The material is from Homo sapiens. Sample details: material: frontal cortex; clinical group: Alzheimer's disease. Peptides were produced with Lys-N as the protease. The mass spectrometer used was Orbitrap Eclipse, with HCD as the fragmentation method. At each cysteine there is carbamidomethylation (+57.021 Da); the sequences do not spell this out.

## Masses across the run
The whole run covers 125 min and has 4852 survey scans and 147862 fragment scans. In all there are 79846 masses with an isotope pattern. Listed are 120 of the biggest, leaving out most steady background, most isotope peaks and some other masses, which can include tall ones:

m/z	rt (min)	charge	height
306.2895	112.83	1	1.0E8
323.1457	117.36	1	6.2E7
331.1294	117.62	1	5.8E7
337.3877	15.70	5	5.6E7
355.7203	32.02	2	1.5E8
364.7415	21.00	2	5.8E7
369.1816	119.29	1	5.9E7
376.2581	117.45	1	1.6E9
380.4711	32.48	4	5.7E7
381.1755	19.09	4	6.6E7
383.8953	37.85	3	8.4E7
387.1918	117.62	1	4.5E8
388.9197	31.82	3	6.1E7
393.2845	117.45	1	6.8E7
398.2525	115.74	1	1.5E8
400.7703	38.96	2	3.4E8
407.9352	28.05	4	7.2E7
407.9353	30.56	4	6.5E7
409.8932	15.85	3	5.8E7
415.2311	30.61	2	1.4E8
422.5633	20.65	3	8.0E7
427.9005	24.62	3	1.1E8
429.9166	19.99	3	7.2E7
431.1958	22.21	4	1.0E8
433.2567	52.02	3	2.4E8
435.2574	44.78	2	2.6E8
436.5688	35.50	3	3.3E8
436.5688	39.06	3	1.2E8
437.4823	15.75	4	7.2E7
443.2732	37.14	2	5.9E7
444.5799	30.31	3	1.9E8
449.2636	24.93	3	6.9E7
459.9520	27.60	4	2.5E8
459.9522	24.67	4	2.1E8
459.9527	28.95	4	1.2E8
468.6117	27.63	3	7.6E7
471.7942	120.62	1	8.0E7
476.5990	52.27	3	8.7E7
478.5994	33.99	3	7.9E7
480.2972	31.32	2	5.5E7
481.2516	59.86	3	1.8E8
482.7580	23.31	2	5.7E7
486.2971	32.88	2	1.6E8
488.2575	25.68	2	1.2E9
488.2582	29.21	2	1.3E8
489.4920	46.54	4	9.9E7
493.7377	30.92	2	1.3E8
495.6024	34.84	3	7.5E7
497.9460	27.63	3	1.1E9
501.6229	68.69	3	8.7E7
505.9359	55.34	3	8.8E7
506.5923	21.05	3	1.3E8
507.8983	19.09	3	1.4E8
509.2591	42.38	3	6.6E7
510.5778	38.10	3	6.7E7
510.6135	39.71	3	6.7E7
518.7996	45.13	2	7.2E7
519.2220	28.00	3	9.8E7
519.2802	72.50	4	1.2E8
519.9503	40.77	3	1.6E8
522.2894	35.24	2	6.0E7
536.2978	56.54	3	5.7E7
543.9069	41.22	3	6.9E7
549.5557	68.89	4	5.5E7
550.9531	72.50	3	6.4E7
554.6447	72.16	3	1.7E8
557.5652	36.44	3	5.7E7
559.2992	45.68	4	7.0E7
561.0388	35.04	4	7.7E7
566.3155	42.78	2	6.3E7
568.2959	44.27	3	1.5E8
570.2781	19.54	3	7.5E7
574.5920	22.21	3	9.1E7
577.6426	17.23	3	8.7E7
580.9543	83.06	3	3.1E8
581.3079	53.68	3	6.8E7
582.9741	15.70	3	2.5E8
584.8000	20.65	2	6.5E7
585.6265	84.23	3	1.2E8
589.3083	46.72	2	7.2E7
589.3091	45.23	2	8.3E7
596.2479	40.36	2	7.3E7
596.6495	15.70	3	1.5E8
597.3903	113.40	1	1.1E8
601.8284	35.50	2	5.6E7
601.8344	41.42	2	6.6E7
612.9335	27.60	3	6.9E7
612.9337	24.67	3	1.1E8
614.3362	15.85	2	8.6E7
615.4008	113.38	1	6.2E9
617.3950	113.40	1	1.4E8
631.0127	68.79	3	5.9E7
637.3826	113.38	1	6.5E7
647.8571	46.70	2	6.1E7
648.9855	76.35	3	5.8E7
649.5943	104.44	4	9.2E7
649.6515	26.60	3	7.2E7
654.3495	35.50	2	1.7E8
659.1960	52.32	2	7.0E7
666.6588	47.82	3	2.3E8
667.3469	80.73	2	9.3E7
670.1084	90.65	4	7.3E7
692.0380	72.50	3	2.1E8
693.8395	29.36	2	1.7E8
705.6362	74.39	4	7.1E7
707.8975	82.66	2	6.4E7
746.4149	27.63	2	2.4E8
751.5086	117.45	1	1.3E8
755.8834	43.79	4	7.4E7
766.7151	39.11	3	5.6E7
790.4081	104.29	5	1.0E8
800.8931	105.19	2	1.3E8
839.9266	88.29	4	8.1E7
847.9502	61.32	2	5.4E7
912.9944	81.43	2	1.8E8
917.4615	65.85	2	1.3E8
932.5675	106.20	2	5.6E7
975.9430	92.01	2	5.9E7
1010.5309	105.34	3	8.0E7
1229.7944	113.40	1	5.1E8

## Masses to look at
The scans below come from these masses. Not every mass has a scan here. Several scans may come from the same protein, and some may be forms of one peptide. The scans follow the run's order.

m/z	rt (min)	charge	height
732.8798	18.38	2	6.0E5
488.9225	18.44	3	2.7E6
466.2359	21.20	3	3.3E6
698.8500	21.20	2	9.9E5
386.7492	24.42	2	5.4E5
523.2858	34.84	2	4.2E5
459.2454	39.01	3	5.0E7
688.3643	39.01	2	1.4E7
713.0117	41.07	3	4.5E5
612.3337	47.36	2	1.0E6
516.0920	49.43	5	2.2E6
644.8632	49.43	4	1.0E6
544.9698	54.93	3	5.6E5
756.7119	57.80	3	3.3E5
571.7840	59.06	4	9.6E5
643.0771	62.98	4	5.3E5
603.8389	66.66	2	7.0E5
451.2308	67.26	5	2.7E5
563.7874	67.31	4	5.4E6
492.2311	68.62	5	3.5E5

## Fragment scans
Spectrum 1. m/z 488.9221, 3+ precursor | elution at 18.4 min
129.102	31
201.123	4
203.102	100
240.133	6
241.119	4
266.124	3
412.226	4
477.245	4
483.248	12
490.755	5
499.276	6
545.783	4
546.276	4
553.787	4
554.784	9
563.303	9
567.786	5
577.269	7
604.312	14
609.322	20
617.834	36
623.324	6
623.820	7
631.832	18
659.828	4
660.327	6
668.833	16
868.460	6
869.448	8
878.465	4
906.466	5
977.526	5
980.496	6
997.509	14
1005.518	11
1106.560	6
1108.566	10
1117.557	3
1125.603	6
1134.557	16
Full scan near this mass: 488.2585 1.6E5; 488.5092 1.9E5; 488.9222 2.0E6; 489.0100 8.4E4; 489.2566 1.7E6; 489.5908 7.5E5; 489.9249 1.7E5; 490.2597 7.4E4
Fragment assignments: y2 +PS at 203.102, y8 at 980.496, y8^2+ at 490.755, y9 +Q at 1108.566, y9^2+ at 554.784, y10^2+ +V at 604.312, y11^2+ +E at 668.833, b8^2+ at 499.276, b9 +Q at 1125.603, b9^2+ at 563.303, b10^2+ +H at 631.832, y9-H2O^2+ at 545.783, y9-NH3^2+ at 546.276, y11-H2O^2+ at 659.828, y11-NH3^2+ at 660.327, b2-H2O at 240.133, b2-NH3 at 241.119, b10-NH3^2+ at 623.324, p-NH3^3+ at 483.248, internal-QH at 266.124
Likeliest peptide: KEVQQIRDQHPS
Reliability: confident
Protein: Microtubule-associated protein 1 light chain 3 alpha (MAP1LC3A, Q9H492)

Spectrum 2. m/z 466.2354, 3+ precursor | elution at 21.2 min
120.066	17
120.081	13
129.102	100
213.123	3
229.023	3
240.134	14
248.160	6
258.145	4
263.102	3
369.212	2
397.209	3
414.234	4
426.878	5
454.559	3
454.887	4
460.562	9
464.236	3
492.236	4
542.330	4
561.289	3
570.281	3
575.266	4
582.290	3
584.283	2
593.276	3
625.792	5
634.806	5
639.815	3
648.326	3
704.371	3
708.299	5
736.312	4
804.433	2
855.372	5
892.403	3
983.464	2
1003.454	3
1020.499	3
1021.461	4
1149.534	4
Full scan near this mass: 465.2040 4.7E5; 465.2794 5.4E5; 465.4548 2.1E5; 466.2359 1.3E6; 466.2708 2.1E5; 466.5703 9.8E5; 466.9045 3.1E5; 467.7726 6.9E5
Fragment assignments: y1 +T at 120.066, y2 +K at 248.160, y4 +SE at 464.236, y5 +E at 593.276, y6 +D at 708.299, y7 +F at 855.372, y8 +K at 983.464, y8^2+ at 492.236, y10^2+ +GV at 570.281, y11^2+ +E at 634.806, b2 +KE at 258.145, b4 +GV at 414.234, b5 +K at 542.330, b7 +FD at 804.433, b9 +ES at 1020.499, b10 +E at 1149.534, y11-H2O^2+ at 625.792, b2-H2O at 240.134, b4-NH3 at 397.209, p-NH3^3+ at 460.562, internal-FD at 263.102, Imm-F at 120.081
Likeliest peptide: KEGVKFDESEKT
Reliability: confident
Protein: Endoplasmin (HSP90B1, P14625)

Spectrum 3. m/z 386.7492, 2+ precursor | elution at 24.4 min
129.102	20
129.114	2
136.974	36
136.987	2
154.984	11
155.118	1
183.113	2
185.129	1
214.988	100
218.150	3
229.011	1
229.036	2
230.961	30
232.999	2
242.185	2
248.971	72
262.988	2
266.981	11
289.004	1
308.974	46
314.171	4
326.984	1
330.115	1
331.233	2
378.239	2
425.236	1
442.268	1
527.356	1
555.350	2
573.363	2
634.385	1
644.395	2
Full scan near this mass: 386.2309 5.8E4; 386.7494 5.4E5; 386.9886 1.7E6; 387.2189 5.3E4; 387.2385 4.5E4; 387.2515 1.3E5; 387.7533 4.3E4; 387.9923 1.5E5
Fragment assignments: y2 +KA at 218.150, y3 +L at 331.233, y5 +LE at 573.363, y6 +A at 644.395, b4 at 442.268, b5 +L at 555.350, b2-NH3 at 183.113, b4-NH3 at 425.236, a5 at 527.356, p-NH3^2+ at 378.239
Likeliest peptide: KALELKA
Reliability: likely
Protein: Leucine-rich PPR motif-containing protein, mitochondrial (LRPPRC, P42704) (or a close relative), if the peptide is right

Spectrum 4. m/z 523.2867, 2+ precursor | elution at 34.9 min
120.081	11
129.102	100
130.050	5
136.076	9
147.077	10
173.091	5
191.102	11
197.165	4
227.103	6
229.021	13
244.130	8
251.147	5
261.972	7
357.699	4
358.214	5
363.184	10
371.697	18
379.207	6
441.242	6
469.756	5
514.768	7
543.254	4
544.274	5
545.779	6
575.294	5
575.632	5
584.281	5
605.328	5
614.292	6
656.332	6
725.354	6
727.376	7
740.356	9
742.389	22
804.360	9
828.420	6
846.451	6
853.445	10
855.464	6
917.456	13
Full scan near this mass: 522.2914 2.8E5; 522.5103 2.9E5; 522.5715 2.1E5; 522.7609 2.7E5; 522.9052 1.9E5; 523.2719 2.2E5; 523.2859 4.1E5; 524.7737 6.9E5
Fragment assignments: y2 +TA at 191.102, y4 +HL at 441.242, y7 +LYE at 846.451, y8 +A at 917.456, b5 at 605.328, b6 +H at 742.389, b6^2+ at 371.697, b7 +L at 855.464, y2-H2O at 173.091, y7-H2O at 828.420, b6-NH3 at 725.354, b6-NH3^2+ at 363.184, b8-H2O^2+ at 469.756, p-NH3^2+ at 514.768, internal-LYEH at 543.254, Imm-Y at 136.076
Likeliest peptide: KALYEHLTA
Reliability: confident
Protein: Leucine-rich PPR motif-containing protein, mitochondrial (LRPPRC, P42704)

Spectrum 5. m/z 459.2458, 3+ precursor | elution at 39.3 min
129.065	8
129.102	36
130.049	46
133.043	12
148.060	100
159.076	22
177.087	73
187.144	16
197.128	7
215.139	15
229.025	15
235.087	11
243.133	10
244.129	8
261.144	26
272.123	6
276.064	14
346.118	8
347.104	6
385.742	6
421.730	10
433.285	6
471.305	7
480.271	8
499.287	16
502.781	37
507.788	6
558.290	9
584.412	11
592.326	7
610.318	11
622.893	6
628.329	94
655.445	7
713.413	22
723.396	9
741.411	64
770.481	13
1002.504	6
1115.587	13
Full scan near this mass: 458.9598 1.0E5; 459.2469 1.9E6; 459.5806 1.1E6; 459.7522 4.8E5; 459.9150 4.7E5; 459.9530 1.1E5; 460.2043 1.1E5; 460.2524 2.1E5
Fragment assignments: y1 +E at 148.060, y2 +L at 261.144, b2^2+ +KK at 129.102, b5 +ITI at 584.412, b6 +A at 655.445, b7 +D at 770.481, b7^2+ at 385.742, b10 +CGQ at 1115.587, b10^2+ at 558.290, y1-H2O at 130.049, y2-H2O at 243.133, internal-CGQ at 346.118, internal-ADC at 347.104, Imm-C(cam) at 133.043
Likeliest peptide: KKITIADCGQLE
Reliability: confident
Protein: Peptidyl-prolyl cis-trans isomerase A (PPIA, P62937)

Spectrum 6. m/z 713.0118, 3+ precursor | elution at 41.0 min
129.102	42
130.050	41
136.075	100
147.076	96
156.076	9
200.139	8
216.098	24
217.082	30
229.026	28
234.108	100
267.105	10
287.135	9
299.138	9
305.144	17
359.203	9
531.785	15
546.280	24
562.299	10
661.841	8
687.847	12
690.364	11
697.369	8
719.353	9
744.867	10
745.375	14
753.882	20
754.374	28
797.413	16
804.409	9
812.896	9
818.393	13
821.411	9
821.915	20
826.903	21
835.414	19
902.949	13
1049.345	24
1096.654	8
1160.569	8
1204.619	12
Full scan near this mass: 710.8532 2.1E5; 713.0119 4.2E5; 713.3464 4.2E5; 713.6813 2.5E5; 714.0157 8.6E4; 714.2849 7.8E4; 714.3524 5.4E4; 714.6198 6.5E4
Fragment assignments: y1 +Q at 147.076, y2 +S at 234.108, y3 +A at 305.144, b2 +KA at 200.139, b5 +QAY at 562.299, b6 +Q at 690.364, b10^2+ at 546.280, b11 +I at 1204.619, b14^2+ +STN at 753.882, b15^2+ +Y at 835.414, y1-NH3 at 130.050, y2-H2O at 216.098, y2-NH3 at 217.082, y3-H2O at 287.135, b13-H2O^2+ at 687.847, b14-H2O^2+ at 744.867, b14-NH3^2+ at 745.375, b15-NH3^2+ at 826.903, Imm-Y at 136.075
Likeliest peptide: KAQAYQTGKDISTNYYASQ
Reliability: confident
Protein: Endoplasmin (HSP90B1, P14625)

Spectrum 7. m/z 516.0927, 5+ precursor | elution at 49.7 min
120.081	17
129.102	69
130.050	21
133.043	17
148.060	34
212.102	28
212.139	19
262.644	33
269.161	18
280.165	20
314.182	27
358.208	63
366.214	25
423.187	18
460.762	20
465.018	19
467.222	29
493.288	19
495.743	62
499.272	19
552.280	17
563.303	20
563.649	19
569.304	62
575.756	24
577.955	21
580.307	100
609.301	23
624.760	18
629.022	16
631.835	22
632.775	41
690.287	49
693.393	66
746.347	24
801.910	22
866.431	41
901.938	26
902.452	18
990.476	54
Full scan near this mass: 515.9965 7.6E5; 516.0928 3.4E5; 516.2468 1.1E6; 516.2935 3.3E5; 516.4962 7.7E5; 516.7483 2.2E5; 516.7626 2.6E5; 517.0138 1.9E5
Relative to scan 1, the neutral mass is about 1111.68 Da heavier. Shared peaks include that scan's b8^2+, b9^2+ and b10^2+.
Fragment assignments: y3 +ERY at 467.222, y4 +I at 580.307, y5 +I at 693.393, b8^2+ at 499.272, b9^2+ +Q at 563.303, b10^2+ +H at 631.835, y8-NH3^2+ at 493.288
Likeliest peptide: KEVQQIRDQHPSKIPVIIERY
Reliability: probable
Protein: Microtubule-associated protein 1 light chain 3 alpha (MAP1LC3A, Q9H492)
Further peaks fit a co-eluting peptide: KTQPNLDNCPFHDQPHL, 4+, precursor 516.00. Ions: y2 at 269.161, b3 at 358.208, y3 at 366.214, b5 at 569.304, y5 at 609.301, y8 at 990.476

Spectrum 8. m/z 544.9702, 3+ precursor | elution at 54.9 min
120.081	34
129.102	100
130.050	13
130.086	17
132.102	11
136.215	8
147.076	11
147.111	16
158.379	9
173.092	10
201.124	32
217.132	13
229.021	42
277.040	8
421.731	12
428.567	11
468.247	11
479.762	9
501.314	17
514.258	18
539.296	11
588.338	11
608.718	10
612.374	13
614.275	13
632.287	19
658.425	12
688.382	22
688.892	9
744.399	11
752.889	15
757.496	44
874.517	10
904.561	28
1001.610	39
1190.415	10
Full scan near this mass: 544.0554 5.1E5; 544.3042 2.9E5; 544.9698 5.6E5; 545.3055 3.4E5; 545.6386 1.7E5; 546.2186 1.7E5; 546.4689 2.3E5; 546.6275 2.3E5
Fragment assignments: y1 +K at 147.111, y5 at 658.425, y6 +V at 757.496, y7 +F at 904.561, y8 +P at 1001.610, y8^2+ at 501.314, y10^2+ +SS at 588.338, y12^2+ +AE at 688.382, y13^2+ +E at 752.889, b6 at 632.287, y1-H2O at 129.102, y1-NH3 at 130.086, y13-NH3^2+ at 744.399, b6-H2O at 614.275, p-NH3^3+ at 539.296, Imm-F at 120.081
Likeliest peptide: KEAESSPFVERLLK
Reliability: confident
Protein: Endoplasmin (HSP90B1, P14625)

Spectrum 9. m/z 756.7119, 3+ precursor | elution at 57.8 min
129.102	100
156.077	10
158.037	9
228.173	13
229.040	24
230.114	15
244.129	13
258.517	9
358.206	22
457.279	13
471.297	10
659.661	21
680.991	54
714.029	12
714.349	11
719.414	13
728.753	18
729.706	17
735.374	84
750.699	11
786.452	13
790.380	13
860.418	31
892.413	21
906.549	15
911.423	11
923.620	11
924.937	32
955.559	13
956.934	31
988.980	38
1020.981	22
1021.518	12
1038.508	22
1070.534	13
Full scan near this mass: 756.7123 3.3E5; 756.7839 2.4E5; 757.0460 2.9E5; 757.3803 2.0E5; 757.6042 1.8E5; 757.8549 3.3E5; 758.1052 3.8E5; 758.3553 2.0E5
Fragment assignments: y14^2+ at 790.380, y16^2+ +GM[Oxidation] at 892.413, y17^2+ +E at 956.934, y18^2+ +K at 1020.981, y18^3+ at 680.991, y19^2+ +V at 1070.534, b2 +KV at 228.173, y16-CH4SO^2+ at 860.418, y17-CH4SO^2+ at 924.937, y18-CH4SO^2+ at 988.980, p-CH4SO^3+ at 735.374, p-H2O^3+ at 750.699
Likeliest peptide: KVKEGM[Oxidation]NIVEAMERFGSRNG
Reliability: likely
Alternative assignments: KVKEGMNIVEAM[Oxidation]ERFGSRNG (unlikely)
Protein: Peptidyl-prolyl cis-trans isomerase A (PPIA, P62937)

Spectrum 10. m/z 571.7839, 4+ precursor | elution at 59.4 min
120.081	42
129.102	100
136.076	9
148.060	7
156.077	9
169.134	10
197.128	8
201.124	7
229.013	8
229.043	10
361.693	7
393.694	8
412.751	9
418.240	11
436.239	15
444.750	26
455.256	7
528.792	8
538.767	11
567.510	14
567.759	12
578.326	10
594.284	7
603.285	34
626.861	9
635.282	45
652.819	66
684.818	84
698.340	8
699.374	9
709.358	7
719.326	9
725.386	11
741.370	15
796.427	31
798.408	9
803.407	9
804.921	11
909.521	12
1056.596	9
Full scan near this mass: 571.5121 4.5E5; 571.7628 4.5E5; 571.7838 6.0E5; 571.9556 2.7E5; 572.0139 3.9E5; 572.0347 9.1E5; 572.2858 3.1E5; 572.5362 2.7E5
Fragment assignments: y11^2+ at 635.282, y12^2+ +V at 684.818, y13^2+ +I at 741.370, b7 at 803.407, y11-CH4SO^2+ at 603.285, y12-CH4SO^2+ at 652.819, y13-CH4SO^2+ at 709.358, b7-NH3^2+ at 393.694, Imm-F at 120.081
Likeliest peptide: KVKEGM[Oxidation]NIVEAM[Oxidation]ERFGSRNG
Reliability: possible
Protein: Peptidyl-prolyl cis-trans isomerase A (PPIA, P62937), if the peptide is right

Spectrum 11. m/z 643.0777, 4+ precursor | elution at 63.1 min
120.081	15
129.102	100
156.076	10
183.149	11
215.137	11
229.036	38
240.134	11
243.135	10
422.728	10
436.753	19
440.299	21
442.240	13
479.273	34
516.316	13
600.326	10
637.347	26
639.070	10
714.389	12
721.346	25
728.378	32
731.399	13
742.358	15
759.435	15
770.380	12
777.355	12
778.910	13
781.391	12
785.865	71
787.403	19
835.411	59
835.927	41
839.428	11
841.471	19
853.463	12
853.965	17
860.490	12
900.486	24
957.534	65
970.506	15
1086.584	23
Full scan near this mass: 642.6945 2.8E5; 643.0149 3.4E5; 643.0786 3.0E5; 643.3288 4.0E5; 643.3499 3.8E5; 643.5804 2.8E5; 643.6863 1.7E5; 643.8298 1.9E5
Fragment assignments: y13^2+ at 721.346, y14^2+ +E at 785.865, y15^2+ +V at 835.411, y21^3+ at 781.391, b7 at 787.403, b8 +I at 900.486, b11^2+ +VEA at 600.326, y14-NH3^2+ at 777.355, b7-NH3 at 770.380, b8-NH3^2+ at 442.240, Imm-F at 120.081
Likeliest peptide: KVKEGMNIVEAMERFGSRN[Deamidated]GKTS
Reliability: likely
Protein: Peptidyl-prolyl cis-trans isomerase A (PPIA, P62937), if the peptide is right

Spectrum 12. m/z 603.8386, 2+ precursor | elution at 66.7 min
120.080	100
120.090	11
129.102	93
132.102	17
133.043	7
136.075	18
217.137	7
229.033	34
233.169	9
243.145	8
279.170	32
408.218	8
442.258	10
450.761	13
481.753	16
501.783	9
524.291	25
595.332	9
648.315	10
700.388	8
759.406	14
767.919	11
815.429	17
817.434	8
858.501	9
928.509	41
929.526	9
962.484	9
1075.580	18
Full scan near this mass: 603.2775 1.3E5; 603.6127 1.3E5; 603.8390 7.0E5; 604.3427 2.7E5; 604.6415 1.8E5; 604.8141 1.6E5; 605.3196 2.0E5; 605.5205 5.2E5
Fragment assignments: y1 +L at 132.102, y2 +F at 279.170, b2 +KN at 243.145, b7 at 815.429, b7^2+ at 408.218, b8 +L at 928.509, b9 +F at 1075.580, p-NH3^2+ at 595.332, Imm-F at 120.080
Likeliest peptide: KNTKLDDLFL
Reliability: confident
Protein: Leucine-rich PPR motif-containing protein, mitochondrial (LRPPRC, P42704)

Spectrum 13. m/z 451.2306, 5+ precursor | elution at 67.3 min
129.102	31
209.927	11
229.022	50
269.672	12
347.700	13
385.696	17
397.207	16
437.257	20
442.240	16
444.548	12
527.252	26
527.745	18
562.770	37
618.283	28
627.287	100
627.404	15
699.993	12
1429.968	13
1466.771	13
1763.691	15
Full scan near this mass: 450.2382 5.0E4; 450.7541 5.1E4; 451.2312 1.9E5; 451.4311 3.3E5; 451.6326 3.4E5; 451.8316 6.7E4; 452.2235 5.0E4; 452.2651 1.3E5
Fragment assignments: y7^2+ at 397.207, y9^2+ +ME at 527.252, y10^2+ +A at 562.770, y11^2+ +E at 627.287, y11-H2O^2+ at 618.283, b7-NH3^2+ at 385.696, b8-NH3^2+ at 442.240
Likeliest peptide: KVKEGMNIVEAMERFGSRNG
Reliability: possible
Protein: Peptidyl-prolyl cis-trans isomerase A (PPIA, P62937), if the peptide is right

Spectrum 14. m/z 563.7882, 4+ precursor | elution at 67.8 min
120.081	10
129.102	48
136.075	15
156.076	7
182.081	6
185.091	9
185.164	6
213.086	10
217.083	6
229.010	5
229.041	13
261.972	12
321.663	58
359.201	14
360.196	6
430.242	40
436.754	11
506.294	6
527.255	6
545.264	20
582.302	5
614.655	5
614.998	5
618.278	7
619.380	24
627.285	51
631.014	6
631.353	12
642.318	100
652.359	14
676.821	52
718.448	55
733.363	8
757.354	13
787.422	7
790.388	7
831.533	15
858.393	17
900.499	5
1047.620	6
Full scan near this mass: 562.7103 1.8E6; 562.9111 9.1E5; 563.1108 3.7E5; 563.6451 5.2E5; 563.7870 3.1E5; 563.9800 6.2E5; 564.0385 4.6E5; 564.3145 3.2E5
Fragment assignments: y9^2+ at 527.255, y11^2+ +EA at 627.285, y12^2+ +V at 676.821, y13^2+ +I at 733.363, y14^2+ +N at 790.388, b7 at 787.422, b8 +I at 900.499, y11-H2O^2+ at 618.278, Imm-F at 120.081
Likeliest peptide: KVKEGMNIVEAMERFGSRNG
Reliability: probable
Protein: Peptidyl-prolyl cis-trans isomerase A (PPIA, P62937)
Further peaks fit a co-eluting peptide: KLYTLVLTDPDAPSR, 3+, precursor 563.65. Ions: y4 at 430.242, b4 at 506.294, b5 at 619.380, y6 at 642.318, b6 at 718.448, y7 at 757.354, b7 at 831.533, y8 at 858.393

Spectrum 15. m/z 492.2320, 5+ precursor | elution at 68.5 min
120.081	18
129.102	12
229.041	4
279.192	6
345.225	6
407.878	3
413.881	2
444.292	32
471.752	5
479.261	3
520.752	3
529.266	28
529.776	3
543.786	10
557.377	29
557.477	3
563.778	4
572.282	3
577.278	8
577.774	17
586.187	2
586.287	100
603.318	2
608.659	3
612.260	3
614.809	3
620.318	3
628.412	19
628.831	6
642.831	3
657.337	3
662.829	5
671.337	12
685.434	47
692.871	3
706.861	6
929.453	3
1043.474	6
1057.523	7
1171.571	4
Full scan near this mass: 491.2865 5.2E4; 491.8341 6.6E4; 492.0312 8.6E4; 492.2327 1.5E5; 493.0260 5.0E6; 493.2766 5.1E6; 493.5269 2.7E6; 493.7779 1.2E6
Fragment assignments: y8^2+ at 471.752, y10 +DN at 1171.571, b11^2+ at 586.287, y1-H2O at 129.102, b11-H2O^2+ at 577.278, b11-NH3^2+ at 577.774
Likeliest peptide: KSVPVTVDDDDDDNDPENRIAK
Reliability: possible
Protein: Transcriptional regulator ATRX (ATRX, P46100), if the peptide is right
Further peaks fit a co-eluting peptide: KSLERAEAGDNLGALVRGL, 4+, precursor 493.03. Ions: y3 at 345.225, y4 at 444.292, y5 at 557.377, y6 at 628.412, y7 at 685.434, b10 at 1057.523

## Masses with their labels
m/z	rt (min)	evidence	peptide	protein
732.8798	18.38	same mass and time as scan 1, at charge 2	KEVQQIRDQHPS	MAP1LC3A
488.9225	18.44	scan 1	KEVQQIRDQHPS	MAP1LC3A
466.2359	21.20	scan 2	KEGVKFDESEKT	HSP90B1
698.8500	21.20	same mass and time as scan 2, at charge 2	KEGVKFDESEKT	HSP90B1
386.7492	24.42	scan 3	KALELKA (uncertain)	LRPPRC (or a close relative), if the peptide is right
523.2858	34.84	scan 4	KALYEHLTA	LRPPRC
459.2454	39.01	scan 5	KKITIADCGQLE	PPIA
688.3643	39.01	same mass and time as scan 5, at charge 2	KKITIADCGQLE	PPIA
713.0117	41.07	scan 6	KAQAYQTGKDISTNYYASQ	HSP90B1
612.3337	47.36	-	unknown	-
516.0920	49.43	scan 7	KEVQQIRDQHPSKIPVIIERY	MAP1LC3A
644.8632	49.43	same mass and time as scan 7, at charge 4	KEVQQIRDQHPSKIPVIIERY	MAP1LC3A
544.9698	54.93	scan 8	KEAESSPFVERLLK	HSP90B1
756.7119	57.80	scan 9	KVKEGM[Oxidation]NIVEAMERFGSRNG (site uncertain)	PPIA
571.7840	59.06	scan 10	KVKEGM[Oxidation]NIVEAM[Oxidation]ERFGSRNG (uncertain)	PPIA, if the peptide is right
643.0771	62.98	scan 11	KVKEGMNIVEAMERFGSRN[Deamidated]GKTS (uncertain)	PPIA, if the peptide is right
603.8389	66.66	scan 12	KNTKLDDLFL	LRPPRC
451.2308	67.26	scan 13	KVKEGMNIVEAMERFGSRNG (uncertain)	PPIA, if the peptide is right
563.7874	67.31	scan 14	KVKEGMNIVEAMERFGSRNG	PPIA
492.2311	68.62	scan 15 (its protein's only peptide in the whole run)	KSVPVTVDDDDDDNDPENRIAK (uncertain)	ATRX, if the peptide is right (rests on one peptide)

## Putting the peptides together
- Scans 1 and 7: 2 peptides of Microtubule-associated protein 1 light chain 3 alpha (MAP1LC3A, Q9H492). These scans cover residues 18-38 of its 121 residues.
- Scans 2, 6 and 8: 3 peptides of Endoplasmin (HSP90B1, P14625). These scans cover residues 547-560, 593-604 and 663-681 of its 803 residues.
- Scans 4 and 12: 2 peptides of Leucine-rich PPR motif-containing protein, mitochondrial (LRPPRC, P42704). These scans cover residues 1338-1356 of its 1394 residues. Scan 3 may belong here too.
- Scans 5, 9 and 14: 2 peptides of Peptidyl-prolyl cis-trans isomerase A (PPIA, P62937). These scans cover residues 131-150 and 154-165 of its 165 residues. Scans 10, 11 and 13 may belong here too.